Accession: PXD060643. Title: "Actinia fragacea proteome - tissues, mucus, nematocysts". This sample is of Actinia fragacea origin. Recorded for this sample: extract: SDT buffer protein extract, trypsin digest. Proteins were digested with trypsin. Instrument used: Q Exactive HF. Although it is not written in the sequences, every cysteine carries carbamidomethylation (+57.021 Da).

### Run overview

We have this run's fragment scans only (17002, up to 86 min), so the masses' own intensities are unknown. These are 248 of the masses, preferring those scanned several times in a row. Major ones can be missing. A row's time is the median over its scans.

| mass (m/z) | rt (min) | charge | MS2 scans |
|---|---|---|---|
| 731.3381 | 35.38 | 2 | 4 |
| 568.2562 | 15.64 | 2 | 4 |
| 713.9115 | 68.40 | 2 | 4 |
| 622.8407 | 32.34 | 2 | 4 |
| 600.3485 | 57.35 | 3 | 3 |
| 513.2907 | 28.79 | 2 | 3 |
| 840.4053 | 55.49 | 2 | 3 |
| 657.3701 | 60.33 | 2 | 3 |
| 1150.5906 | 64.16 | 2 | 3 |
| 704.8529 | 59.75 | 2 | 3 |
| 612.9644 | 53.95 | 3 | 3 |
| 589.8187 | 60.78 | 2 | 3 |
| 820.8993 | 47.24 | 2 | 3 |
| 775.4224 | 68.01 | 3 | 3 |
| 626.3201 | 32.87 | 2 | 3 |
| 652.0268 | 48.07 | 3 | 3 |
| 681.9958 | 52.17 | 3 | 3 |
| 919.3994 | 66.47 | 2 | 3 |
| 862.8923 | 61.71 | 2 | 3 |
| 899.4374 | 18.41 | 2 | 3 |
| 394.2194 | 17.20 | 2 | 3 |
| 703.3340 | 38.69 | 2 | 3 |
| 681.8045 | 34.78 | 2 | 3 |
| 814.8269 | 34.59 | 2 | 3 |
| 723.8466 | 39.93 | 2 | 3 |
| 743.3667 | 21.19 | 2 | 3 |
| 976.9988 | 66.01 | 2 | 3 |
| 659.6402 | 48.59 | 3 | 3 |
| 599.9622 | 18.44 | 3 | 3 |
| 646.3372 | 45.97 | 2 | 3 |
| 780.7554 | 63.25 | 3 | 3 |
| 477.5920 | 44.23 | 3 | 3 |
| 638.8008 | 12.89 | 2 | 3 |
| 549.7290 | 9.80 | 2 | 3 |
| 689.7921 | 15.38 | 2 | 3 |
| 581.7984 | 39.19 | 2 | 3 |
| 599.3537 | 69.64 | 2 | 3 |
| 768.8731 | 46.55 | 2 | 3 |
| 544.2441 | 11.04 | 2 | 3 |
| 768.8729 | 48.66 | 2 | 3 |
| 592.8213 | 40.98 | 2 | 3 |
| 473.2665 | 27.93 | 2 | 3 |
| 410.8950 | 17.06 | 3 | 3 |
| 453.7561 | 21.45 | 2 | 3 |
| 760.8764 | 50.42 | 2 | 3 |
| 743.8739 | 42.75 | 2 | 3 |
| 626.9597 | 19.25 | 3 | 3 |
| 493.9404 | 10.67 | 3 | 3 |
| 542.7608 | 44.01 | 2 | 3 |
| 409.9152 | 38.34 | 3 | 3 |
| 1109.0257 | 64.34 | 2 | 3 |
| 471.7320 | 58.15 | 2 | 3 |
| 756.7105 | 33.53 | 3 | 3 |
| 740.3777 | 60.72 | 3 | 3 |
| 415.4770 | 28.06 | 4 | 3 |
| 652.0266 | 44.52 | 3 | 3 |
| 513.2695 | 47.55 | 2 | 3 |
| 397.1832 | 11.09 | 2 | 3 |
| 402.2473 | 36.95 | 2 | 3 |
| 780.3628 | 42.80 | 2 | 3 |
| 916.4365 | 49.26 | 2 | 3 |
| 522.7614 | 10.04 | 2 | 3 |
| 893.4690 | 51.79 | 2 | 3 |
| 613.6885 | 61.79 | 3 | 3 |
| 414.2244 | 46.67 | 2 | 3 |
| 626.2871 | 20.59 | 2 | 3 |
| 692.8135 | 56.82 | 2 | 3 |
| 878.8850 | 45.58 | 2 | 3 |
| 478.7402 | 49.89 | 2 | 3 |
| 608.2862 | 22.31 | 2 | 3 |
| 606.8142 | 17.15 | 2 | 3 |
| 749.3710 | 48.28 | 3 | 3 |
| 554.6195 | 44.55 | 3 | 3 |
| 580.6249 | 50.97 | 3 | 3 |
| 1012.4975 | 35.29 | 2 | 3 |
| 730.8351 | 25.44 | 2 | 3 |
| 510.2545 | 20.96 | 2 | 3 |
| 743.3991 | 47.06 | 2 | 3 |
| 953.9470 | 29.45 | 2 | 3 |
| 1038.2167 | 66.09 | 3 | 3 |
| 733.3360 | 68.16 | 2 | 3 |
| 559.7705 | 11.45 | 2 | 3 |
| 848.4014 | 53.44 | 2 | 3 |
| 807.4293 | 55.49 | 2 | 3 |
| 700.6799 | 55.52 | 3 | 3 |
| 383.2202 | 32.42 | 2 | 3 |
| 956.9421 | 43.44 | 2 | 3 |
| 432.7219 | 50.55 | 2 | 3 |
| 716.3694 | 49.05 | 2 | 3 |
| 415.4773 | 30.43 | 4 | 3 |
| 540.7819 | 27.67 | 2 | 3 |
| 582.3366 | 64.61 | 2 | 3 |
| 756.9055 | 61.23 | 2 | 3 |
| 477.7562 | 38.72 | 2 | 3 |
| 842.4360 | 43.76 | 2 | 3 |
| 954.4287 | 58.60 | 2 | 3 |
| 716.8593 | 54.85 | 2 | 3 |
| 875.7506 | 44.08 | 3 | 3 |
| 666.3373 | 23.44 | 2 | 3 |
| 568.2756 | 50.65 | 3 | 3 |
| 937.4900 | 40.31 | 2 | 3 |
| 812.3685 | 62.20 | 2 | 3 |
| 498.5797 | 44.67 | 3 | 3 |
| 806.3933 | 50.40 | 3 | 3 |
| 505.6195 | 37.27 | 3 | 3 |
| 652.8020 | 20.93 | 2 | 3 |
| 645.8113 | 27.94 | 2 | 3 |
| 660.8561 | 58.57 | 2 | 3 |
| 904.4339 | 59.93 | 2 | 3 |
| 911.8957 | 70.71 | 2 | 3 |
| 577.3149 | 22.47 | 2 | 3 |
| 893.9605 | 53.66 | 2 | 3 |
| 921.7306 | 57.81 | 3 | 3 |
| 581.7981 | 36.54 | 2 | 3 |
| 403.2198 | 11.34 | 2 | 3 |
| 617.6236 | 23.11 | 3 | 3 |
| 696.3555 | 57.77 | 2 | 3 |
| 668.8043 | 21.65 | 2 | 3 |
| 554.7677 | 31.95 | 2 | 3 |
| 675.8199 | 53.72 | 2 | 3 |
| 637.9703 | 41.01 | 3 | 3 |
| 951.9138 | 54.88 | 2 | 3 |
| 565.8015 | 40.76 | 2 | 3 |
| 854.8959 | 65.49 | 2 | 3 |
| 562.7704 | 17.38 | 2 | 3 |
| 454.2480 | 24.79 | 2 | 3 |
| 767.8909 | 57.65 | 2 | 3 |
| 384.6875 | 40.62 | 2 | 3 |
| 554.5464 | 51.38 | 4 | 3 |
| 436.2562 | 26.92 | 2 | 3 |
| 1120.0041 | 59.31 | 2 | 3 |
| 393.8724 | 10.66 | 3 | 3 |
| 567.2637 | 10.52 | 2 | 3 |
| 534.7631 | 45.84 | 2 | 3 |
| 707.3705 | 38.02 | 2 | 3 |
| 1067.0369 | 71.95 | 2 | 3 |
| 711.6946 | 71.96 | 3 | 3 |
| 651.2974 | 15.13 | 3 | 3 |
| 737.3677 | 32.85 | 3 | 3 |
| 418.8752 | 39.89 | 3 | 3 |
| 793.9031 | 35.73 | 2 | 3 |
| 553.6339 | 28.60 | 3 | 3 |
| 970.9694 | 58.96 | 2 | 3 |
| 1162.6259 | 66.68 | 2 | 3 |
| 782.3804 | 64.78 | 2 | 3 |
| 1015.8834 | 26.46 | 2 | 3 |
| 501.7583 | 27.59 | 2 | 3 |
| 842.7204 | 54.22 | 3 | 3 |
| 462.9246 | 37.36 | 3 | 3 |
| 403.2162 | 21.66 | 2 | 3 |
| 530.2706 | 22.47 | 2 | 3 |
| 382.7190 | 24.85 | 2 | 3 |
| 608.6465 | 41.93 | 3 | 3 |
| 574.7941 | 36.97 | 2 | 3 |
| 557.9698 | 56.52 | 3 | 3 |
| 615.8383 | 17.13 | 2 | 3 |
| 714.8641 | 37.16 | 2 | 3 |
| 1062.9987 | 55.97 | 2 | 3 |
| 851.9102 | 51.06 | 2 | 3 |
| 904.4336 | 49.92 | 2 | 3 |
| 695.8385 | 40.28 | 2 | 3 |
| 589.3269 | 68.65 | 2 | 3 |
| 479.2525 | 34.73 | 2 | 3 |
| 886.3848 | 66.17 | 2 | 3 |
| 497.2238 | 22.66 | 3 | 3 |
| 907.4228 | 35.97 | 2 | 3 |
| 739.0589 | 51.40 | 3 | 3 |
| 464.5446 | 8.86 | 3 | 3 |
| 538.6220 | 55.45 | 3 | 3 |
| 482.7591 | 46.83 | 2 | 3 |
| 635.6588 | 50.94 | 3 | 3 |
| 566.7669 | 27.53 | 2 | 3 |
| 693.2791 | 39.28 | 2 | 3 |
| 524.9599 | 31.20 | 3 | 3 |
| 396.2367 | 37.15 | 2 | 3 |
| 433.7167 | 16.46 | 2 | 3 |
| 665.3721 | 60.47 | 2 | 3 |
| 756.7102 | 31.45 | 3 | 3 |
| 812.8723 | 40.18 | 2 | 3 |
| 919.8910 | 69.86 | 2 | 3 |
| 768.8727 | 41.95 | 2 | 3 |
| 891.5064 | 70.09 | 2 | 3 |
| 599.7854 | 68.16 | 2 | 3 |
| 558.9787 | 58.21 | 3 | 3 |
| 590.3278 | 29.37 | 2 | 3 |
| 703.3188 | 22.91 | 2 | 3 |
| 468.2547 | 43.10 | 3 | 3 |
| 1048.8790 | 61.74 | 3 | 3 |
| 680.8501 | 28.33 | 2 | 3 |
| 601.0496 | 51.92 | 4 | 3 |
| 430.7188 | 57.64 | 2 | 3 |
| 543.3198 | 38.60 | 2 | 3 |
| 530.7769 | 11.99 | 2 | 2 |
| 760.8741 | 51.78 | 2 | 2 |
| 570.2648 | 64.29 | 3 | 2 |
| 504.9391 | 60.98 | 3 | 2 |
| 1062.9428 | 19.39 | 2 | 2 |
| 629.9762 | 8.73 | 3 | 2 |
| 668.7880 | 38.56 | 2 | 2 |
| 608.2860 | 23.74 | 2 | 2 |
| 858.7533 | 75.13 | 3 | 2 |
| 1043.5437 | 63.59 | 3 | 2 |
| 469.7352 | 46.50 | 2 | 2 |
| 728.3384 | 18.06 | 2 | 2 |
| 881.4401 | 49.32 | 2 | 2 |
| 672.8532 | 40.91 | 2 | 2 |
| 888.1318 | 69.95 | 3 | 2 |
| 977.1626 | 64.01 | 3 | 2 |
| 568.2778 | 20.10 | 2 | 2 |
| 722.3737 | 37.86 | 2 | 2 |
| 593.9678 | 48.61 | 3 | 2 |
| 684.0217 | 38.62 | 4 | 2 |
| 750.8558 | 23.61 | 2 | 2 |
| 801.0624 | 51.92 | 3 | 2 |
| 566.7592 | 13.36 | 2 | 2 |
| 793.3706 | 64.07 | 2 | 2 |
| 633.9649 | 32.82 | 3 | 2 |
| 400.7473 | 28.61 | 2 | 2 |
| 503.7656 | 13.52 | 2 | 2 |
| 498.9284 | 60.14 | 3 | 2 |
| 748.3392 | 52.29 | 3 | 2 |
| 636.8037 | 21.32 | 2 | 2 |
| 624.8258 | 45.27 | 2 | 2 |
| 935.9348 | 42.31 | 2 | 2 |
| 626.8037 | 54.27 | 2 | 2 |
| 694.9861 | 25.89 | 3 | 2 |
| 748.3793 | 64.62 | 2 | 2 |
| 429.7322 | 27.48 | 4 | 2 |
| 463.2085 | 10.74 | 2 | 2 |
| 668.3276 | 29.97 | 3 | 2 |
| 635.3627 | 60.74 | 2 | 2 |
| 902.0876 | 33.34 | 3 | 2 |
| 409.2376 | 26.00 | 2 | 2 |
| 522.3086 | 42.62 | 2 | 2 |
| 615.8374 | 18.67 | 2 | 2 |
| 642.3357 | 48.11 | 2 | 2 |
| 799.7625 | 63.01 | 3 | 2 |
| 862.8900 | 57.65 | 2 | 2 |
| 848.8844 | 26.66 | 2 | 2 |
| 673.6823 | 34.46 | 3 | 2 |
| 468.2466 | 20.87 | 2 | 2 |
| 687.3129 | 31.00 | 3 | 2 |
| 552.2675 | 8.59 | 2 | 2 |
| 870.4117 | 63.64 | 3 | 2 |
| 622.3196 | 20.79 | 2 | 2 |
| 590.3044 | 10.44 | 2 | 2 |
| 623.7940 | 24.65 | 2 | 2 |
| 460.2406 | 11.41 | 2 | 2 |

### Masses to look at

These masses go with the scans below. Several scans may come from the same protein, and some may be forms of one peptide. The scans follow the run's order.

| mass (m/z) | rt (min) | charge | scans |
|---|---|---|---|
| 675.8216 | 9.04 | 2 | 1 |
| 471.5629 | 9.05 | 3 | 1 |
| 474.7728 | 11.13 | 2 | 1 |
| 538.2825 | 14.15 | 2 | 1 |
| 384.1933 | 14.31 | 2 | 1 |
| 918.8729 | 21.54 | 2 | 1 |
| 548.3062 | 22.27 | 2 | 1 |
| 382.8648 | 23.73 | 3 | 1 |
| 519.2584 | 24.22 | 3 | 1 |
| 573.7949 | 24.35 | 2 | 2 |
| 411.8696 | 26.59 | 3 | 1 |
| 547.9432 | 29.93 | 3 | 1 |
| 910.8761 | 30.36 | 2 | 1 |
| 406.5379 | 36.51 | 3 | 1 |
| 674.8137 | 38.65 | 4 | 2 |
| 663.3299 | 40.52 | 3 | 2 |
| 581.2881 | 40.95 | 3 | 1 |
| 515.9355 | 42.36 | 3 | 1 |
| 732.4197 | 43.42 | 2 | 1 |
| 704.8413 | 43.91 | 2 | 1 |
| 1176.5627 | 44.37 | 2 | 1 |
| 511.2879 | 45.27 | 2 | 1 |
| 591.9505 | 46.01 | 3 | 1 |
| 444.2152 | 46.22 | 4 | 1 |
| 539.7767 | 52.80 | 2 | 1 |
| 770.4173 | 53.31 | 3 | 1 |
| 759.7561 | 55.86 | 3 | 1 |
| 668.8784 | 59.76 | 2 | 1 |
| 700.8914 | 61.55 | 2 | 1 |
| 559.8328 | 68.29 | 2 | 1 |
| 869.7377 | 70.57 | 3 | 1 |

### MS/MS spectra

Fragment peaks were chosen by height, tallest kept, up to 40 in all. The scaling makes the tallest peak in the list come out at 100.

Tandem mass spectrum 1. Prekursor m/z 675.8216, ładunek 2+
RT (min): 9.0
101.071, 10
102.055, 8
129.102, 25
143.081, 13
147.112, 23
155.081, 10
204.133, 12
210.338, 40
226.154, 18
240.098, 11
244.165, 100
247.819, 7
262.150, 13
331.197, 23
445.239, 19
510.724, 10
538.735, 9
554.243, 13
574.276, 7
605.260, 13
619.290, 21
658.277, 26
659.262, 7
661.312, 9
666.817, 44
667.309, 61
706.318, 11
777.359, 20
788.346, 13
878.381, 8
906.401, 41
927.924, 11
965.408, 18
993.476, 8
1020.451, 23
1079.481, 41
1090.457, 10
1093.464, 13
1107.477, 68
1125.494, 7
Rank 1: RGGSNFSAENSPK (confidence 99%)
What each peak is:
m/z 102.055: immonium E
m/z 129.102: y1-H2O+
m/z 147.112: y1+
m/z 226.154: y2-H2O+
m/z 244.165: y2+
m/z 331.197: y3+
m/z 445.239: y4+
m/z 510.724: b10++
m/z 554.243: b11++
m/z 574.276: y5+
m/z 619.290: b6+
m/z 666.817: precursor-H2O++
m/z 667.309: precursor-NH3++
m/z 706.318: b7+
m/z 777.359: b8+
m/z 906.401: b9+
m/z 993.476: y9+
m/z 1020.451: b10+
m/z 1079.481: a11+
m/z 1090.457: b11-NH3+
m/z 1107.477: b11+

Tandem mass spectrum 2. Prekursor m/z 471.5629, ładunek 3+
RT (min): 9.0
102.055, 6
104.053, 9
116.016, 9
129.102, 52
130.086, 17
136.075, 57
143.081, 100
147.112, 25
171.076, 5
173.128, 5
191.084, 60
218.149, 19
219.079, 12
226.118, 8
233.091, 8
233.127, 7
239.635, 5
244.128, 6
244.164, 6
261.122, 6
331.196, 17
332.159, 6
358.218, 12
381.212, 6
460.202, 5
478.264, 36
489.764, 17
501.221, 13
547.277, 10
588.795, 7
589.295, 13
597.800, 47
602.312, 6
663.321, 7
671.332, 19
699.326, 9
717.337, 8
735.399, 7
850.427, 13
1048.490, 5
Rank 1: SMTDKDKEPYAK (confidence 99%)
What each peak is:
m/z 102.055: immonium E
m/z 104.053: immonium M
m/z 129.102: y1-H2O+
m/z 130.086: y1-NH3+
m/z 136.075: immonium Y
m/z 147.112: y1+
m/z 191.084: a2+
m/z 218.149: y2+
m/z 219.079: b2+
m/z 233.127: internal PY-CO
m/z 239.635: y4++
m/z 244.128: internal DK
m/z 261.122: internal PY
m/z 332.159: internal PYA
m/z 381.212: y3+
m/z 460.202: internal TDKD
m/z 478.264: y4+
m/z 489.764: y8++
m/z 547.277: y9++
m/z 588.795: y10-H2O++
m/z 589.295: y5-H2O+
m/z 597.800: y10++
m/z 663.321: y11++
m/z 735.399: y6+
m/z 850.427: y7+

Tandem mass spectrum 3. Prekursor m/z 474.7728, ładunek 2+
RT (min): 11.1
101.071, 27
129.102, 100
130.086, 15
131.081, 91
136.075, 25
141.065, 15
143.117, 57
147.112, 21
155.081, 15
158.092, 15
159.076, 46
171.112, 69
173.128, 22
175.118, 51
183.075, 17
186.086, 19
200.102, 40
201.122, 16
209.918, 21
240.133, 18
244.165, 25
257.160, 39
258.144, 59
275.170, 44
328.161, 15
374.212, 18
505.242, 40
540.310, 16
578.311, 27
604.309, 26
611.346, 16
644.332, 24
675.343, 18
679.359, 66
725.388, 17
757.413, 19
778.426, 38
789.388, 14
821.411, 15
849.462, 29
Rank 1: VAVTSTTAAK (confidence 99%)
What each peak is:
m/z 129.102: y1-H2O+
m/z 130.086: y1-NH3+
m/z 143.117: a2+
m/z 147.112: y1+
m/z 171.112: b2+
m/z 201.122: y2-NH3+
m/z 578.311: y6+
m/z 679.359: y7+
m/z 778.426: y8+
m/z 849.462: y9+

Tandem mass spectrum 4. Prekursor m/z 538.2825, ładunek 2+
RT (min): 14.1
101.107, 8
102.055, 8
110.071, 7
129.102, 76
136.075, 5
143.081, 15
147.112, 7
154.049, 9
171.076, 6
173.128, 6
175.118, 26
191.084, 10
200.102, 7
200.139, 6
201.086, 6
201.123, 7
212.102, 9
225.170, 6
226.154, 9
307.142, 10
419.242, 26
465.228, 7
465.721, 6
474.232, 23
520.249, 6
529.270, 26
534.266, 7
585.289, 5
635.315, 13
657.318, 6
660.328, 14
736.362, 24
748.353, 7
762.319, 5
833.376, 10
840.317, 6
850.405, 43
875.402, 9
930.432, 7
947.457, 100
Rank 1: KPNTTDLMR (confidence 99%)
What each peak is:
m/z 101.107: a1+
m/z 175.118: y1+
m/z 212.102: internal PN
m/z 226.154: b2+
m/z 419.242: y3+
m/z 465.228: y8-H2O++
m/z 465.721: y8-NH3++
m/z 474.232: y8++
m/z 529.270: precursor-H2O++
m/z 534.266: y4+
m/z 635.315: y5+
m/z 657.318: b6+
m/z 736.362: y6+
m/z 833.376: y7-NH3+
m/z 850.405: y7+
m/z 930.432: y8-NH3+
m/z 947.457: y8+

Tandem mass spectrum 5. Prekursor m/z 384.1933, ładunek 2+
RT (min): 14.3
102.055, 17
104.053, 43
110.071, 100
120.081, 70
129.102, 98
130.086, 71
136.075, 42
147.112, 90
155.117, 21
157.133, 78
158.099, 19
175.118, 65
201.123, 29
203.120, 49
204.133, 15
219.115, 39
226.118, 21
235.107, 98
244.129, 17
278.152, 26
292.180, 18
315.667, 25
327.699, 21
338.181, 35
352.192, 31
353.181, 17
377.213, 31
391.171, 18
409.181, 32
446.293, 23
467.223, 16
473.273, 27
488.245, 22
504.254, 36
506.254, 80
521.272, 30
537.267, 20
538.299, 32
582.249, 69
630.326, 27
Rank 1: no confident match

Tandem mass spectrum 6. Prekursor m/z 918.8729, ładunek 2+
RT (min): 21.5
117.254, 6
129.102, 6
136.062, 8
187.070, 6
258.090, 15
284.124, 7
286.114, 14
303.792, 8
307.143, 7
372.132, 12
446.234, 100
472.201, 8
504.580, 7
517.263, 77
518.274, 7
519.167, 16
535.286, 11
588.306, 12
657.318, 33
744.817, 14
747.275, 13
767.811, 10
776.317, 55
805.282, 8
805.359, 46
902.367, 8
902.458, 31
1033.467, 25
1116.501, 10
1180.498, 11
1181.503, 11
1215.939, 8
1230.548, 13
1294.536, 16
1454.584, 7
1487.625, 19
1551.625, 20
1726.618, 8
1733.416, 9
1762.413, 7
Rank 1: NGNPCNM[+15.9949]IDGCAAPSSR (confidence 99%)
What each peak is:
m/z 258.090: internal PC
m/z 286.114: b3+
m/z 372.132: internal NPC
m/z 446.234: y4+
m/z 519.167: internal PCNM[+15.9949]
m/z 588.306: y6+
m/z 747.275: internal PCNM[+15.9949]ID
m/z 767.811: y14-NH3++
m/z 776.317: y14++
m/z 805.359: y8+
m/z 902.367: y9-H2O+
m/z 1033.467: y10+
m/z 1116.501: y11-CH4SO+
m/z 1180.498: y11+
m/z 1181.503: y11+ 13C
m/z 1230.548: y12-CH4SO+
m/z 1294.536: y12+
m/z 1454.584: y13+
m/z 1487.625: y14-CH4SO+
m/z 1551.625: y14+

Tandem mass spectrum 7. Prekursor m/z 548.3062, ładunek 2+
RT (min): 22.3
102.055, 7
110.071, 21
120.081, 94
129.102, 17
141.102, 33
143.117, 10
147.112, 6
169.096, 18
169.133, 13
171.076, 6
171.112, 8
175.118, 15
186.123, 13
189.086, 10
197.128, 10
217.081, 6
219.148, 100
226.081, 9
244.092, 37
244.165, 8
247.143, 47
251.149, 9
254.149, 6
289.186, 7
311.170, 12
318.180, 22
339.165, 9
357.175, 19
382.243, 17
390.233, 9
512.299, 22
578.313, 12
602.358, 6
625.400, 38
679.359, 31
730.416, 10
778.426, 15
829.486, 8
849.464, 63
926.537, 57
Relative to scan 3, this peptide measures about 147.07 Da heavier. Shared peaks include scan 3's y1+, y6+, y7+, y8+ and y9+. Shifted by that mass: scan 3's b2+ to 318.180 (b3+ here).
Rank 1: FVAVTSTTAAK (confidence 99%)
What each peak is:
m/z 120.081: immonium F
m/z 129.102: y1-H2O+
m/z 143.117: internal VA-CO
m/z 147.112: y1+
m/z 171.076: internal TS-H2O
m/z 171.112: internal VA
m/z 189.086: internal TS
m/z 219.148: a2+
m/z 247.143: b2+
m/z 289.186: y3+
m/z 318.180: b3+
m/z 390.233: y4+
m/z 578.313: y6+
m/z 679.359: y7+
m/z 778.426: y8+
m/z 849.464: y9+

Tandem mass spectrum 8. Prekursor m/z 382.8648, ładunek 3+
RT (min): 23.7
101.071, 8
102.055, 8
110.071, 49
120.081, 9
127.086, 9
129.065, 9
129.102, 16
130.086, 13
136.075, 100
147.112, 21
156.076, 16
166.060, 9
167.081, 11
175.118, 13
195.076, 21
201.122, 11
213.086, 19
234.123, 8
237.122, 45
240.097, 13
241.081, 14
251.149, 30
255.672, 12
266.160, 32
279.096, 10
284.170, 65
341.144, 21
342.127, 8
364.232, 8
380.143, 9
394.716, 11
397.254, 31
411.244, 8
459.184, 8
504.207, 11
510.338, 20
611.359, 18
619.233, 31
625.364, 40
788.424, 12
Rank 1: QETYDLIHK (confidence 99%)
What each peak is:
m/z 101.071: a1+
m/z 102.055: immonium E
m/z 110.071: immonium H
m/z 129.102: y1-H2O+
m/z 130.086: y1-NH3+
m/z 136.075: immonium Y
m/z 147.112: y1+
m/z 240.097: b2-H2O+
m/z 241.081: b2-NH3+
m/z 251.149: internal IH
m/z 255.672: y4++
m/z 266.160: y2-H2O+
m/z 279.096: internal YD
m/z 284.170: y2+
m/z 341.144: b3-H2O+
m/z 342.127: b3-NH3+
m/z 364.232: internal LIH
m/z 380.143: internal TYD
m/z 394.716: y6++
m/z 397.254: y3+
m/z 504.207: b4-H2O+
m/z 510.338: y4+
m/z 619.233: b5-H2O+
m/z 625.364: y5+
m/z 788.424: y6+

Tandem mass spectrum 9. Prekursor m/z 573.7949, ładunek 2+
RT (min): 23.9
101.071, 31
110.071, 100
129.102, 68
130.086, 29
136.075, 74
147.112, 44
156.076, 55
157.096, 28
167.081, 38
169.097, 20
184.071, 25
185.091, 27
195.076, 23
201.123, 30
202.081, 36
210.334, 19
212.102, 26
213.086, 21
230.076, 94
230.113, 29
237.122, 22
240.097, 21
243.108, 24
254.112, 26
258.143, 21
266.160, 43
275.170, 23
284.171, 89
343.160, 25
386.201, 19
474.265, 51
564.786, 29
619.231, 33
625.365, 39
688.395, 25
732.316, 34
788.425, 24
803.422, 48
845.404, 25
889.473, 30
The same neutral mass as scan 8, in a different charge state and at about the same time. Shared peaks include scan 8's y1+, y2+, y5+ and y6+.
Rank 1: QETYDLIHK (confidence 99%)
What each peak is:
m/z 101.071: a1+
m/z 110.071: immonium H
m/z 129.102: y1-H2O+
m/z 130.086: y1-NH3+
m/z 136.075: immonium Y
m/z 147.112: y1+
m/z 230.113: a2+
m/z 240.097: b2-H2O+
m/z 266.160: y2-H2O+
m/z 284.171: y2+
m/z 386.201: y6-NH3++
m/z 564.786: precursor-H2O++
m/z 619.231: b5-H2O+
m/z 625.365: y5+
m/z 732.316: b6-H2O+
m/z 788.425: y6+
m/z 845.404: b7-H2O+
m/z 889.473: y7+

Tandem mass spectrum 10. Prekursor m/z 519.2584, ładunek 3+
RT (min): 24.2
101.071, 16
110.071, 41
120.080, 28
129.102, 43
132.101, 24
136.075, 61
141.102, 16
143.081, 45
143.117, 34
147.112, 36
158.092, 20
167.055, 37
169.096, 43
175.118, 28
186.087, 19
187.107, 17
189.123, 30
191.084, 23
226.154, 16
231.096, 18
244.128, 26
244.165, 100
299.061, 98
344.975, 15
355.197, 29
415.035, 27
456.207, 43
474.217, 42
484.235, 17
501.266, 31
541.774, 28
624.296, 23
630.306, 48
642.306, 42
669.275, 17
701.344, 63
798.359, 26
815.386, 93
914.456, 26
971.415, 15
Rank 1: SGVTEPAVNAEQEPK (confidence 99%)
What each peak is:
m/z 101.071: immonium Q
m/z 129.102: y1-H2O+
m/z 141.102: internal PA-CO
m/z 147.112: y1+
m/z 158.092: internal NA-CO
m/z 169.096: internal PA
m/z 186.087: internal NA
m/z 187.107: y3++
m/z 226.154: y2-H2O+
m/z 231.096: internal TE
m/z 244.128: b3+
m/z 244.165: y2+
m/z 355.197: y3-H2O+
m/z 456.207: b5-H2O+
m/z 474.217: b5+
m/z 484.235: y4-NH3+
m/z 501.266: y4+
m/z 541.774: y10++
m/z 624.296: b7-H2O+
m/z 630.306: y5+
m/z 642.306: b7+
m/z 701.344: y6+
m/z 798.359: y7-NH3+
m/z 815.386: y7+
m/z 914.456: y8+

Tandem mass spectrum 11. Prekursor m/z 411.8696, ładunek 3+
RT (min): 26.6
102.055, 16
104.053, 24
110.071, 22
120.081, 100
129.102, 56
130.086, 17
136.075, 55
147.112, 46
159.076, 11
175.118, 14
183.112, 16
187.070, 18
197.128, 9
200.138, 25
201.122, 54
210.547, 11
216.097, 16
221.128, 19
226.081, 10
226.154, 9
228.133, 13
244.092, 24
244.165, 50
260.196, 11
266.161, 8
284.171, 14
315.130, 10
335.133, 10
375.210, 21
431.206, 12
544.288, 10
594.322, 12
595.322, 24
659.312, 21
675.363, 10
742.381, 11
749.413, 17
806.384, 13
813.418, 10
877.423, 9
Rank 1: INEAFDLM[+15.9949]HK (confidence 99%)
What each peak is:
m/z 102.055: immonium E
m/z 104.053: immonium M
m/z 110.071: immonium H
m/z 120.081: immonium F
m/z 129.102: y1-H2O+
m/z 130.086: y1-NH3+
m/z 147.112: y1+
m/z 200.138: a2+
m/z 228.133: b2+
m/z 266.161: y2-H2O+
m/z 284.171: y2+
m/z 315.130: internal NEA
m/z 431.206: y3+
m/z 544.288: y4+
m/z 595.322: y5-CH4SO+
m/z 659.312: y5+
m/z 742.381: y6-CH4SO+
m/z 806.384: y6+
m/z 813.418: y7-CH4SO+
m/z 877.423: y7+

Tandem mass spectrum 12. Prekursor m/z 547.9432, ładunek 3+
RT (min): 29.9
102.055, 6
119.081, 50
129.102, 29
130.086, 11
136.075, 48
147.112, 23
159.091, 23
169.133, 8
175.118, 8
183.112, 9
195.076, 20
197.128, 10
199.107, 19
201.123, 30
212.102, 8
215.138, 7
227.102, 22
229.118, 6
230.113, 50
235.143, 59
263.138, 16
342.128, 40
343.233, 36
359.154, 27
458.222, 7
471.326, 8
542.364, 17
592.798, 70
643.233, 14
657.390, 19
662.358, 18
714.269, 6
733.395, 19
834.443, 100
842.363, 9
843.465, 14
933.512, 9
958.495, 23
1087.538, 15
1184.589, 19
Rank 1: TQEVPEDWDAKPVK (confidence 99%)
What each peak is:
m/z 102.055: immonium E
m/z 129.102: y1-H2O+
m/z 130.086: y1-NH3+
m/z 147.112: y1+
m/z 159.091: immonium W
m/z 169.133: internal VP-CO
m/z 197.128: internal VP
m/z 199.107: internal PE-CO
m/z 201.123: internal EV-CO
m/z 212.102: b2-H2O+
m/z 227.102: internal PE
m/z 229.118: internal EV
m/z 230.113: b2+
m/z 342.128: b3-NH3+
m/z 343.233: y3+
m/z 359.154: b3+
m/z 458.222: b4+
m/z 471.326: y4+
m/z 542.364: y5+
m/z 592.798: y10++
m/z 643.233: internal PEDWD
m/z 657.390: y6+
m/z 714.269: internal PEDWDA
m/z 843.465: y7+
m/z 958.495: y8+
m/z 1087.538: y9+
m/z 1184.589: y10+

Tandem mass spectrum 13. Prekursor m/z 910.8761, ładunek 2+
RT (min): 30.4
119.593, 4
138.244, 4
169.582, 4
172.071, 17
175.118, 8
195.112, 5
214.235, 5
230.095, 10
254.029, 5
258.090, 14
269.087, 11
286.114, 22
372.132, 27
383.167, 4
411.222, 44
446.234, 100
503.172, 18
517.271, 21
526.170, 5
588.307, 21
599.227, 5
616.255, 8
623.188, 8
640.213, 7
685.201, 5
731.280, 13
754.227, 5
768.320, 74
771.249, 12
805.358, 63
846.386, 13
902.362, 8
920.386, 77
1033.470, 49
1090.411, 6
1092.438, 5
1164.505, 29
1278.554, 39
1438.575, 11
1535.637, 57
Against scan 6, the neutral mass is about 15.99 Da lighter. Shared peaks include scan 6's b3+, y4+, y6+, y8+ and y10+. Moved by the same mass, divided by the ion's charge: scan 6's y11+ to 1164.505, y12+ to 1278.554, y13+ to 1438.575, y14+ to 1535.637, y14++ to 768.320.
Rank 1: NGNPCNMIDGCAAPSSR (confidence 99%)
What each peak is:
m/z 172.071: b2+
m/z 175.118: y1+
m/z 230.095: internal PC-CO
m/z 258.090: internal PC
m/z 269.087: b3-NH3+
m/z 286.114: b3+
m/z 372.132: internal NPC
m/z 383.167: b4+
m/z 446.234: y4+
m/z 503.172: internal PCNM
m/z 517.271: y5+
m/z 526.170: b5-NH3+
m/z 588.307: y6+
m/z 616.255: internal PCNMI
m/z 640.213: b6-NH3+
m/z 731.280: internal PCNMID
m/z 768.320: y14++
m/z 771.249: b7-NH3+
m/z 805.358: y8+
m/z 902.362: precursor-NH3++
m/z 920.386: y9+
m/z 1033.470: y10+
m/z 1164.505: y11+
m/z 1278.554: y12+
m/z 1438.575: y13+
m/z 1535.637: y14+

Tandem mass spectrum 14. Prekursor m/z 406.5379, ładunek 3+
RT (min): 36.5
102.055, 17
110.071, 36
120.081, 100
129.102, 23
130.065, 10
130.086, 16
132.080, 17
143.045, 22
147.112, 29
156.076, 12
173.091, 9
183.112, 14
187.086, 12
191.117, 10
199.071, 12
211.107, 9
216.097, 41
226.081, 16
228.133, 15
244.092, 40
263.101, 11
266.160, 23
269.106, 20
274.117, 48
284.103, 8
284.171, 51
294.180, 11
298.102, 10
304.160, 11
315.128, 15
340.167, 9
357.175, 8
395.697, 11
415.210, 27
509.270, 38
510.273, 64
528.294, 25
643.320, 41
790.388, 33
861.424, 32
Relative to scan 11, this peptide measures about 16.00 Da lighter. Recurring here: scan 11's b2+, y1+ and y2+. Shifted by that mass: that scan's y3+ to 415.210, y4+ to 528.294, y5+ to 643.320, y6+ to 790.388, y7+ to 861.424.
Rank 1: INEAFDLMHK (confidence 99%)
What each peak is:
m/z 102.055: immonium E
m/z 110.071: immonium H
m/z 120.081: immonium F
m/z 129.102: y1-H2O+
m/z 130.086: y1-NH3+
m/z 147.112: y1+
m/z 211.107: b2-NH3+
m/z 216.097: internal NE-CO
m/z 226.081: internal NE-H2O
m/z 228.133: b2+
m/z 244.092: internal NE
m/z 263.101: internal FD
m/z 266.160: y2-H2O+
m/z 269.106: internal MH
m/z 284.171: y2+
m/z 315.128: internal NEA
m/z 357.175: b3+
m/z 395.697: y6++
m/z 415.210: y3+
m/z 528.294: y4+
m/z 643.320: y5+
m/z 790.388: y6+
m/z 861.424: y7+

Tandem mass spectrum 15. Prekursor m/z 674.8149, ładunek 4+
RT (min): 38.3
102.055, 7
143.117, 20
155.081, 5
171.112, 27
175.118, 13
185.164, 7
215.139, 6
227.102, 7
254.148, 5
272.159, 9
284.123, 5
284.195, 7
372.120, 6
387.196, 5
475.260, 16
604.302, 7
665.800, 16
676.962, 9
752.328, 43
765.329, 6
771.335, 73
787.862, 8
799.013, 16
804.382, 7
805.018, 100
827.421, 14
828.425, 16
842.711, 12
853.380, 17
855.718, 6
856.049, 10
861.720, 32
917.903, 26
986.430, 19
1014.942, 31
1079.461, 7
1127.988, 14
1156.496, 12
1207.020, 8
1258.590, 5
Rank 1: LGITGPEGHEMCRPEEVEAEATQR (confidence 99%)
What each peak is:
m/z 102.055: immonium E
m/z 143.117: a2+
m/z 155.081: internal GP
m/z 171.112: b2+
m/z 175.118: y1+
m/z 215.139: internal IT
m/z 227.102: internal PE
m/z 254.148: internal GIT-H2O
m/z 272.159: internal GIT
m/z 284.123: internal GPE
m/z 284.195: b3+
m/z 387.196: y3-NH3+
m/z 475.260: y4+
m/z 604.302: y5+
m/z 676.962: y17+++
m/z 752.328: y19+++
m/z 771.335: y20+++
m/z 787.862: y13++
m/z 804.382: y7+
m/z 805.018: y21+++
m/z 842.711: y22+++
m/z 853.380: y14++
m/z 861.720: y23+++
m/z 917.903: y15++
m/z 986.430: y16++
m/z 1014.942: y17++
m/z 1079.461: y18++
m/z 1127.988: y19++
m/z 1156.496: y20++
m/z 1207.020: y21++
m/z 1258.590: y11+

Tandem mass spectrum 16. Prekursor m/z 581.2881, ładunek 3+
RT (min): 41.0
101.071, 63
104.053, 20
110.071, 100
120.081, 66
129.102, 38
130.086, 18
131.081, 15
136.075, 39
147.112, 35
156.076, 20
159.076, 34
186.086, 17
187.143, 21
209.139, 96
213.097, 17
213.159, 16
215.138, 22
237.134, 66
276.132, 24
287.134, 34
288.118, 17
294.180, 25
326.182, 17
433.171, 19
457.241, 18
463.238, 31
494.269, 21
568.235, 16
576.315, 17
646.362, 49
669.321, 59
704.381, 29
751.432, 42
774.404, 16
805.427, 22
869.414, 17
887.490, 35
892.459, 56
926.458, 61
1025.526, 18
Rank 1: TGQYDATISTGAIHIGH (confidence 99%)
What each peak is:
m/z 101.071: immonium Q
m/z 110.071: immonium H
m/z 131.081: a2+
m/z 136.075: immonium Y
m/z 156.076: y1+
m/z 159.076: b2+
m/z 213.097: y2+
m/z 287.134: b3+
m/z 288.118: internal DAT
m/z 326.182: y3+
m/z 433.171: b4-NH3+
m/z 463.238: y4+
m/z 494.269: y10-H2O++
m/z 704.381: y7+
m/z 805.427: y8+
m/z 892.459: y9+

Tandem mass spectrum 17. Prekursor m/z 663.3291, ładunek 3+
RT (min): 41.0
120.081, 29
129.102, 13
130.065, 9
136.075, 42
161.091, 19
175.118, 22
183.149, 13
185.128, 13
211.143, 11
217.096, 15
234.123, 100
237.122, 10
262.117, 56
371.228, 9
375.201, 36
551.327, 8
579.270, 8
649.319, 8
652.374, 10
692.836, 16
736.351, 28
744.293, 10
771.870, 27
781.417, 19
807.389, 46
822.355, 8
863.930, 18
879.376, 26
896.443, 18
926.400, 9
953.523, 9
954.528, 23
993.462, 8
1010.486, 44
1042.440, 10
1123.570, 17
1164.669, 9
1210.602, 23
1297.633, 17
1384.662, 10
Rank 1: SITRYQGGM[+15.9949]YQVAARDR (confidence 50%); else anything else (confidence 50%)
What each peak is:
m/z 136.075: immonium Y
m/z 175.118: y1+
m/z 375.201: b6++
m/z 736.351: b13++
m/z 771.870: b14++

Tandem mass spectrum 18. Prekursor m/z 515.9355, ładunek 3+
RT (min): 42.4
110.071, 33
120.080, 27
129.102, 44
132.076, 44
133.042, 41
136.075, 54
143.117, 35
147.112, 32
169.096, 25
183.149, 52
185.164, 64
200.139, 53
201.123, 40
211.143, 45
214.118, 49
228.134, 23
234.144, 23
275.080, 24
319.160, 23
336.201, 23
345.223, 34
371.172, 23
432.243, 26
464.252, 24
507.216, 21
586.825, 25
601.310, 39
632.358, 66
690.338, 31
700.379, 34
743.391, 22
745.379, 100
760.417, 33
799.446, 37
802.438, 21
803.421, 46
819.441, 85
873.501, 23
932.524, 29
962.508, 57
Rank 1: VNCPLYVVHVMSK (confidence 99%)
What each peak is:
m/z 110.071: immonium H
m/z 129.102: y1-H2O+
m/z 133.042: immonium C(cam)
m/z 136.075: immonium Y
m/z 147.112: y1+
m/z 214.118: b2+
m/z 234.144: y2+
m/z 336.201: internal VVH
m/z 371.172: internal CPL
m/z 464.252: y4+
m/z 586.825: y10++
m/z 601.310: y5+
m/z 700.379: y6+
m/z 799.446: y7+
m/z 962.508: y8+

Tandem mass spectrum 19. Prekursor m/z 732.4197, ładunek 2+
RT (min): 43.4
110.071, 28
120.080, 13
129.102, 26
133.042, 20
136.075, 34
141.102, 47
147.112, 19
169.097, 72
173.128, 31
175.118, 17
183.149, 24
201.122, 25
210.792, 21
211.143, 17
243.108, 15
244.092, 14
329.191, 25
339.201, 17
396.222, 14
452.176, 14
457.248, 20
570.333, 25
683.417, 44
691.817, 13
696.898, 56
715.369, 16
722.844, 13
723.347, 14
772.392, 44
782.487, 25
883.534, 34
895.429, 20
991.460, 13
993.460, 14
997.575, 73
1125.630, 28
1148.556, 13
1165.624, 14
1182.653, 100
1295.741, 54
Rank 1: APLGQNTVLLQGPR (confidence 99%)
What each peak is:
m/z 141.102: a2+
m/z 169.097: b2+
m/z 173.128: internal TV-CO
m/z 175.118: y1+
m/z 183.149: internal PL-CO
m/z 201.122: internal TV
m/z 211.143: internal PL
m/z 243.108: internal QN
m/z 329.191: y3+
m/z 339.201: b4+
m/z 396.222: internal PLGQ
m/z 457.248: y4+
m/z 570.333: y5+
m/z 683.417: y6+
m/z 696.898: y13++
m/z 782.487: y7+
m/z 883.534: y8+
m/z 997.575: y9+
m/z 1125.630: y10+
m/z 1165.624: y11-NH3+
m/z 1182.653: y11+
m/z 1295.741: y12+

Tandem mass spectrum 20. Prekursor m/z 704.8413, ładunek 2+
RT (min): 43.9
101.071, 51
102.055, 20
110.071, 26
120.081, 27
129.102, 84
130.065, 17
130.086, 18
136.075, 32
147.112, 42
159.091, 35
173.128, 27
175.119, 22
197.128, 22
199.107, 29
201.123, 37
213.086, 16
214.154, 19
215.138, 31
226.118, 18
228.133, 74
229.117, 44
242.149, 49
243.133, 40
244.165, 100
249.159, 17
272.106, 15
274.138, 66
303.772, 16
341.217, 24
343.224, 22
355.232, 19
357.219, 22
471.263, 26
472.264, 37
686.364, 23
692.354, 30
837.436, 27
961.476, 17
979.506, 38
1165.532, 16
Rank 1: no confident match

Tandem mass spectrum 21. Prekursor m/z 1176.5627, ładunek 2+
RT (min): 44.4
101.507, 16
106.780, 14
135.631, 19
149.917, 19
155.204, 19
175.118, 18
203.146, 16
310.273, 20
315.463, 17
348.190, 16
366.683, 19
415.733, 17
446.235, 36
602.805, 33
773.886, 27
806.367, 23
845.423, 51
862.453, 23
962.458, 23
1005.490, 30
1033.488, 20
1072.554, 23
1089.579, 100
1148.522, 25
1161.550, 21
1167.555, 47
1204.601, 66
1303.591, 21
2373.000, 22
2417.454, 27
Rank 1: SGFQLSGEQVDDQVPYRPSSR (confidence 90%)
What each peak is:
m/z 175.118: y1+
m/z 446.235: y4+
m/z 602.805: y10++
m/z 773.886: y13++
m/z 806.367: b8+
m/z 845.423: y7-NH3+
m/z 862.453: y7+
m/z 1033.488: b10+
m/z 1072.554: y9-NH3+
m/z 1089.579: y9+
m/z 1148.522: b11+
m/z 1167.555: precursor-H2O++
m/z 1204.601: y10+

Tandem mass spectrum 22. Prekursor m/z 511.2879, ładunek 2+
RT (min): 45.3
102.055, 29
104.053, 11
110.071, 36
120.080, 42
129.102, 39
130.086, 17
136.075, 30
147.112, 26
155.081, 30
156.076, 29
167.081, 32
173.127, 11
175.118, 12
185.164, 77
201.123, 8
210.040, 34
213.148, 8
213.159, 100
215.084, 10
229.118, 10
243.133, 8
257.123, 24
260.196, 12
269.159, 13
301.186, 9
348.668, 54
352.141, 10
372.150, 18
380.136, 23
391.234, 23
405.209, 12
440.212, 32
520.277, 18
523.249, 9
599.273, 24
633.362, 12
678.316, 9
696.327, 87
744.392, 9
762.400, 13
Rank 1: LVIPGGIDTH (confidence 99%)
What each peak is:
m/z 110.071: immonium H
m/z 155.081: internal PG
m/z 156.076: y1+
m/z 185.164: a2+
m/z 201.123: internal ID-CO
m/z 213.159: b2+
m/z 229.118: internal ID
m/z 257.123: y2+
m/z 348.668: y7++
m/z 372.150: y3+
m/z 405.209: y8++
m/z 440.212: internal PGGID
m/z 599.273: y6+
m/z 678.316: y7-H2O+
m/z 696.327: y7+

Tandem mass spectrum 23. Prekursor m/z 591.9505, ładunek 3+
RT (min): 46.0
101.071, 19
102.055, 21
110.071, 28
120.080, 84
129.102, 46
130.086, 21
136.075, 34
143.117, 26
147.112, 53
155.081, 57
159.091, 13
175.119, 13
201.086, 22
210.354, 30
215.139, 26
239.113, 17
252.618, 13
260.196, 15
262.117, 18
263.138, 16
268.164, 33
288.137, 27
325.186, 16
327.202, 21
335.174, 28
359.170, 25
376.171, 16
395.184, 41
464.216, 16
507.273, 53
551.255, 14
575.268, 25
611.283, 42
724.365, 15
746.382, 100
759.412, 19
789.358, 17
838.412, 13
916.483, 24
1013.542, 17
Rank 1: THHQAVDFNIFEGMK (confidence 99%)
What each peak is:
m/z 101.071: immonium Q
m/z 102.055: immonium E
m/z 110.071: immonium H
m/z 120.080: immonium F
m/z 129.102: y1-H2O+
m/z 130.086: y1-NH3+
m/z 147.112: y1+
m/z 239.113: b2+
m/z 252.618: b4++
m/z 262.117: internal FN
m/z 288.137: b5++
m/z 335.174: y3+
m/z 376.171: b3+
m/z 395.184: b7++
m/z 464.216: y4+
m/z 575.268: b5+
m/z 611.283: y5+
m/z 724.365: y6+
m/z 789.358: b7+
m/z 838.412: y7+

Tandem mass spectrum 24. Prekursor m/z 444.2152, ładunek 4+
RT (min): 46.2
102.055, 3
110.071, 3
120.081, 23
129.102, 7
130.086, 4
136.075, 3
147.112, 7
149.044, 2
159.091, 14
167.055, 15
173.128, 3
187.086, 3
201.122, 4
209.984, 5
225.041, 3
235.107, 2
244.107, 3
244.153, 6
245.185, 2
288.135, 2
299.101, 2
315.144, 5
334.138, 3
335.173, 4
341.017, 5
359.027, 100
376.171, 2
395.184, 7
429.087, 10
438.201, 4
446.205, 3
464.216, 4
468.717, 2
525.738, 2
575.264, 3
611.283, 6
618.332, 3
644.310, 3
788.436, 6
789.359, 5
The same neutral mass as scan 23, at another charge and at about the same time. The peaks in common include that scan's b5+, b5++, b7+, b7++, y1+, y3+, y4+ and y5+.
Rank 1: THHQAVDFNIFEGMK (confidence 99%)
What each peak is:
m/z 102.055: immonium E
m/z 110.071: immonium H
m/z 120.081: immonium F
m/z 129.102: y1-H2O+
m/z 130.086: y1-NH3+
m/z 147.112: y1+
m/z 244.107: b4-NH3++
m/z 288.135: b5++
m/z 334.138: internal FEG
m/z 335.173: y3+
m/z 376.171: b3+
m/z 395.184: b7++
m/z 446.205: y4-H2O+
m/z 464.216: y4+
m/z 468.717: b8++
m/z 525.738: b9++
m/z 575.264: b5+
m/z 611.283: y5+
m/z 789.359: b7+

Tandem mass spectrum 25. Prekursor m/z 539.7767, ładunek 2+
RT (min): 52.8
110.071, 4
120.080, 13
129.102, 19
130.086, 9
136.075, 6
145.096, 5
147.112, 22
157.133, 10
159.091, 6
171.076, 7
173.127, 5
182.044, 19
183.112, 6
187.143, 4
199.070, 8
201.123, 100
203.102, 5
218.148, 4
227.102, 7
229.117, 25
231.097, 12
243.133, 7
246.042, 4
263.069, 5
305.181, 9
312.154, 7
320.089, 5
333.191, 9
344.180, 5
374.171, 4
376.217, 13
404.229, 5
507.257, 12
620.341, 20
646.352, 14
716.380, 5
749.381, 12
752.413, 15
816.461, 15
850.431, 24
Rank 1: DLTELMASAK (confidence 99%)
What each peak is:
m/z 129.102: y1-H2O+
m/z 130.086: y1-NH3+
m/z 147.112: y1+
m/z 201.123: a2+
m/z 203.102: internal TE-CO
m/z 218.148: y2+
m/z 229.117: b2+
m/z 231.097: internal TE
m/z 243.133: internal EL
m/z 305.181: y3+
m/z 312.154: b3-H2O+
m/z 344.180: internal LTE
m/z 374.171: internal ELM
m/z 376.217: y4+
m/z 507.257: y5+
m/z 620.341: y6+
m/z 749.381: y7+
m/z 850.431: y8+

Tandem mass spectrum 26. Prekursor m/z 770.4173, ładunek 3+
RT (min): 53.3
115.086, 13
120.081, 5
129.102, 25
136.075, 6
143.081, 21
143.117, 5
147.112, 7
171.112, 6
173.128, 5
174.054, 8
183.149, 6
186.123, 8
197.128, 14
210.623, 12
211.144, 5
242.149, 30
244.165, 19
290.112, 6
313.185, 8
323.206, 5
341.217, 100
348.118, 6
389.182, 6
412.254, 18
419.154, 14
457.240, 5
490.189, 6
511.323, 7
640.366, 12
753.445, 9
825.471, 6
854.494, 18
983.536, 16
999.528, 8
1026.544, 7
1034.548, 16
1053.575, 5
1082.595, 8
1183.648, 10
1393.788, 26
Rank 1: AAVAW[+31.9898]EAGKPLTVETIEVAPPK (confidence 85%); else anything else (confidence 15%)
What each peak is:
m/z 115.086: a2+
m/z 129.102: y1-H2O+
m/z 143.081: b2+
m/z 147.112: y1+
m/z 171.112: y3++
m/z 183.149: internal PL-CO
m/z 186.123: internal GK
m/z 211.144: internal PL
m/z 242.149: b3+
m/z 244.165: y2+
m/z 290.112: internal AW[+31.9898]
m/z 313.185: b4+
m/z 323.206: y3-H2O+
m/z 341.217: y3+
m/z 348.118: internal W[+31.9898]E
m/z 389.182: internal VAW[+31.9898]
m/z 412.254: y4+
m/z 419.154: internal AW[+31.9898]E
m/z 490.189: internal AW[+31.9898]EA
m/z 511.323: y5+
m/z 640.366: y6+
m/z 753.445: y7+
m/z 825.471: y16++
m/z 854.494: y8+
m/z 983.536: y9+
m/z 1034.548: y19++
m/z 1082.595: y10+
m/z 1183.648: y11+
m/z 1393.788: y13+

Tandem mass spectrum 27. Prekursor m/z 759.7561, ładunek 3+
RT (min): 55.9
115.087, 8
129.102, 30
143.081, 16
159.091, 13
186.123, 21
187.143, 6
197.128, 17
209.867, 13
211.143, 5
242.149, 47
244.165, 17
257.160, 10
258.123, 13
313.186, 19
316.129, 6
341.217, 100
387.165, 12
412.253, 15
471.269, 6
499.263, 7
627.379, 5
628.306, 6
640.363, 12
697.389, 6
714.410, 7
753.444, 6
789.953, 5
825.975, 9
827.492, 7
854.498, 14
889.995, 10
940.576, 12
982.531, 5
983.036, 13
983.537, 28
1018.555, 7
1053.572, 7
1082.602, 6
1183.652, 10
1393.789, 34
Against scan 26, this peptide measures about 31.98 Da lighter. Recurring here: scan 26's y4+, y6+, y7+, y8+, y9+, y10+, y11+ and y13+. Moved by the same mass, divided by the ion's charge: that scan's y19++ to 1018.555.
Rank 1: AAVAWEAGKPLTVETIEVAPPK (confidence 99%)
What each peak is:
m/z 115.087: a2+
m/z 129.102: y1-H2O+
m/z 143.081: b2+
m/z 159.091: immonium W
m/z 186.123: internal GK
m/z 211.143: internal PL
m/z 242.149: b3+
m/z 244.165: y2+
m/z 257.160: internal AGK
m/z 258.123: internal AW
m/z 313.186: b4+
m/z 316.129: internal WE
m/z 341.217: y3+
m/z 387.165: internal AWE
m/z 412.253: y4+
m/z 471.269: a5+
m/z 499.263: b5+
m/z 628.306: b6+
m/z 640.363: y6+
m/z 753.444: y7+
m/z 789.953: y15++
m/z 854.498: y8+
m/z 889.995: y17++
m/z 983.036: y18++
m/z 983.537: y9+
m/z 1018.555: y19++
m/z 1082.602: y10+
m/z 1183.652: y11+
m/z 1393.789: y13+

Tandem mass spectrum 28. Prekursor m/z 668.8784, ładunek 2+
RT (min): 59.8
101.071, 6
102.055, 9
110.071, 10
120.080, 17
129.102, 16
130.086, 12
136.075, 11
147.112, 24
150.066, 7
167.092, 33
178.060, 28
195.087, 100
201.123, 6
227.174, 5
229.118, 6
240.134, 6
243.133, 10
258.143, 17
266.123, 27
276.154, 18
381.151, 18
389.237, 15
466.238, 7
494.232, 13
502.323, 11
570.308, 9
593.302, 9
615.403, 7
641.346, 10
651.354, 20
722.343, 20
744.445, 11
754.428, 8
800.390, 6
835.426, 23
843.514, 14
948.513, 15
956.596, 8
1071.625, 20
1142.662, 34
Rank 1: GHADIVELLLEK (confidence 99%)
What each peak is:
m/z 102.055: immonium E
m/z 110.071: immonium H
m/z 129.102: y1-H2O+
m/z 130.086: y1-NH3+
m/z 147.112: y1+
m/z 167.092: a2+
m/z 195.087: b2+
m/z 201.123: internal DI-CO
m/z 227.174: internal LL
m/z 229.118: internal DI
m/z 243.133: internal EL
m/z 258.143: y2-H2O+
m/z 266.123: b3+
m/z 276.154: y2+
m/z 381.151: b4+
m/z 389.237: y3+
m/z 466.238: a5+
m/z 494.232: b5+
m/z 502.323: y4+
m/z 593.302: b6+
m/z 615.403: y5+
m/z 722.343: b7+
m/z 744.445: y6+
m/z 835.426: b8+
m/z 843.514: y7+
m/z 948.513: b9+
m/z 956.596: y8+
m/z 1071.625: y9+
m/z 1142.662: y10+

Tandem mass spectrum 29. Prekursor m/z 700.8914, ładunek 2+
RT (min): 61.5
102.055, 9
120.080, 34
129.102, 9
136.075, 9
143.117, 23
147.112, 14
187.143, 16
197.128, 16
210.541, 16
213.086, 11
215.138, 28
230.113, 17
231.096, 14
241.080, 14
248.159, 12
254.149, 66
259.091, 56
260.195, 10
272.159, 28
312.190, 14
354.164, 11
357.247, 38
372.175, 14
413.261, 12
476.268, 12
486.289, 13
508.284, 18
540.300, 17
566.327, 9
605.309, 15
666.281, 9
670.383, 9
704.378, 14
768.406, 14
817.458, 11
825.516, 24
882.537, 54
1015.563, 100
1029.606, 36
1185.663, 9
Rank 1: EEIFGPVQQIIK (confidence 99%)
What each peak is:
m/z 102.055: a1+
m/z 120.080: immonium F
m/z 129.102: y1-H2O+
m/z 147.112: y1+
m/z 231.096: a2+
m/z 241.080: b2-H2O+
m/z 254.149: internal GPV
m/z 259.091: b2+
m/z 260.195: y2+
m/z 354.164: b3-H2O+
m/z 372.175: b3+
m/z 413.261: y7++
m/z 566.327: internal PVQQI
m/z 825.516: y7+
m/z 882.537: y8+
m/z 1029.606: y9+

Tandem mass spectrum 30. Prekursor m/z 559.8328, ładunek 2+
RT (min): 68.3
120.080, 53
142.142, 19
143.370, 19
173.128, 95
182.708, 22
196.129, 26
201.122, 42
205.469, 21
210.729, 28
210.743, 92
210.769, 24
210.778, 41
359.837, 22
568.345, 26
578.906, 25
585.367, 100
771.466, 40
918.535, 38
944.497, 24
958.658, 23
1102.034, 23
Rank 1: SLFSVPLLSR (confidence 90%)
What each peak is:
m/z 120.080: immonium F
m/z 173.128: a2+
m/z 201.122: b2+
m/z 568.345: y5-NH3+
m/z 585.367: y5+
m/z 771.466: y7+
m/z 918.535: y8+

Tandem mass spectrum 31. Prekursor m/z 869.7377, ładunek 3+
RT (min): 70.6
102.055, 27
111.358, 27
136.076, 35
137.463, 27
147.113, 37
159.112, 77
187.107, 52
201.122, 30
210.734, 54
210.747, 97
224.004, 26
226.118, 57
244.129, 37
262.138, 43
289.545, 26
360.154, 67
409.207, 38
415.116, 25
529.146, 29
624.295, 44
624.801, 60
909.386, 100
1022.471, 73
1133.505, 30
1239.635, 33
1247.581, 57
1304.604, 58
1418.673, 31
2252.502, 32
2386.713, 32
Rank 1: SVGNPFDVMVEQGPQIDQEQFDK (confidence 90%)
What each peak is:
m/z 102.055: immonium E
m/z 147.113: y1+
m/z 159.112: a2+
m/z 187.107: b2+
m/z 226.118: b3-H2O+
m/z 244.129: b3+
m/z 262.138: y2+
m/z 360.154: internal PFD
m/z 409.207: y3+
m/z 624.295: y10++
m/z 624.801: y10++ 13C
m/z 909.386: y7+
m/z 1022.471: y8+
m/z 1133.505: y9-NH3+
m/z 1247.581: y10+
m/z 1304.604: y11+

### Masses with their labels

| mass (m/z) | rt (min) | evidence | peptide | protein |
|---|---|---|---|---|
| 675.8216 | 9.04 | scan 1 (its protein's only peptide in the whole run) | RGGSNFSAENSPK | PDZ domain-containing protein GIPC1-like (A0A6P8HKH9) (rests on one peptide) |
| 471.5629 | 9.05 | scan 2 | SMTDKDKEPYAK | High mobility group protein B1-like isoform X1 (A0A6P8HBL0) |
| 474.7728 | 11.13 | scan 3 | VAVTSTTAAK | dihydropyrimidinase (A0A6P8JAU8) |
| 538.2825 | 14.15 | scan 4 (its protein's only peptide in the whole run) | KPNTTDLMR | Alpha-endosulfine-like (A0A6P8IBL8) (rests on one peptide) |
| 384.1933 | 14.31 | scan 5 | unlabelled | - |
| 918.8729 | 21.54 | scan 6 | NGNPCNM[+15.9949]IDGCAAPSSR | Uncharacterized protein LOC116302668 (A0A6P8IM20) |
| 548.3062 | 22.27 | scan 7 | FVAVTSTTAAK | dihydropyrimidinase (A0A6P8JAU8) |
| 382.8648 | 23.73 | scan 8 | QETYDLIHK | Uncharacterized protein LOC116302668 (A0A6P8IM20) |
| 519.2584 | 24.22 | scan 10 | SGVTEPAVNAEQEPK | Neurofilament heavy polypeptide-like (A0A6P8HI19) |
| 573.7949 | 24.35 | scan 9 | QETYDLIHK | Uncharacterized protein LOC116302668 (A0A6P8IM20) |
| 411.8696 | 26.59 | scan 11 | INEAFDLM[+15.9949]HK | S-(hydroxymethyl)glutathione dehydrogenase (A0A6P8HDZ0) |
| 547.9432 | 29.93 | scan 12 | TQEVPEDWDAKPVK | Protein disulfide-isomerase (A0A6P8I2E5) |
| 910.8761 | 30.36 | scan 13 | NGNPCNMIDGCAAPSSR | Uncharacterized protein LOC116302668 (A0A6P8IM20) |
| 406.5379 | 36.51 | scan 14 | INEAFDLMHK | S-(hydroxymethyl)glutathione dehydrogenase (A0A6P8HDZ0) |
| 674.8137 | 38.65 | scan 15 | LGITGPEGHEMCRPEEVEAEATQR | dihydropyrimidinase (A0A6P8JAU8) |
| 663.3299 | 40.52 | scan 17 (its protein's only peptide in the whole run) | SITRYQGGM[+15.9949]YQVAARDR (uncertain) | Hemicentin-1-like (A0A6P8HAB2), if the peptide is right (rests on one peptide) |
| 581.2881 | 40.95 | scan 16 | TGQYDATISTGAIHIGH | Methyltransferase-like protein 27 (A0A6P8IHB2) |
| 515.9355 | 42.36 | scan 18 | VNCPLYVVHVMSK | dihydropyrimidinase (A0A6P8JAU8) |
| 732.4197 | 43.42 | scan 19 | APLGQNTVLLQGPR | 60S ribosomal protein L18-like (A0A6P8IWZ8) |
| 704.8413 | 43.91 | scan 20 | unlabelled | - |
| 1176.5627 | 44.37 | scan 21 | SGFQLSGEQVDDQVPYRPSSR | dihydropyrimidinase (A0A6P8JAU8) |
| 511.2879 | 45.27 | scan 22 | LVIPGGIDTH | dihydropyrimidinase (A0A6P8JAU8) |
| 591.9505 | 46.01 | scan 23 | THHQAVDFNIFEGMK | dihydropyrimidinase (A0A6P8JAU8) |
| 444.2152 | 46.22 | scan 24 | THHQAVDFNIFEGMK | dihydropyrimidinase (A0A6P8JAU8) |
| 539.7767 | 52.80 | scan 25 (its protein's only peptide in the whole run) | DLTELMASAK | Xaa-Pro aminopeptidase 1-like (A0A6P8J514) (rests on one peptide) |
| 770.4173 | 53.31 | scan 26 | AAVAW[+31.9898]EAGKPLTVETIEVAPPK | S-(hydroxymethyl)glutathione dehydrogenase (A0A6P8HDZ0) |
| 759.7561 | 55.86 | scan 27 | AAVAWEAGKPLTVETIEVAPPK | S-(hydroxymethyl)glutathione dehydrogenase (A0A6P8HDZ0) |
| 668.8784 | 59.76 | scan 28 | GHADIVELLLEK | Osteoclast-stimulating factor 1 (A0A6P8I444) |
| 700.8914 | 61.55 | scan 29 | EEIFGPVQQIIK | Retinal dehydrogenase 1-like (A0A6P8J5M4) |
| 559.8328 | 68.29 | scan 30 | SLFSVPLLSR | Uncharacterized protein LOC116302509 (A0A6P8IL43) |
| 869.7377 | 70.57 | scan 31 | SVGNPFDVMVEQGPQIDQEQFDK | Retinal dehydrogenase 1-like (A0A6P8J5M4) |

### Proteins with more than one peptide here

- Scans 3, 7, 15, 18, 21, 22, 23 and 24: 7 peptides of dihydropyrimidinase (LOC116307765, A0A6P8JAU8, Actinia tenebrosa). These scans cover residues 58-67, 209-232, 240-252, 374-384, 418-432 and 534-554 of its 568 residues.
- Scans 6, 8, 9 and 13: 2 peptides of Uncharacterized protein LOC116302668 (LOC116302668, A0A6P8IM20, Actinia tenebrosa). These scans cover residues 240-265 of its 382 residues.
- Scans 11, 14, 26 and 27: 2 peptides of S-(hydroxymethyl)glutathione dehydrogenase (LOC116288230, A0A6P8HDZ0, Actinia tenebrosa). These scans cover residues 13-34 and 358-367 of its 377 residues.
- Scans 29 and 31: 2 peptides of Retinal dehydrogenase 1-like (LOC116308659, A0A6P8J5M4, Actinia tenebrosa). These scans cover residues 325-347 and 393-404 of its 495 residues.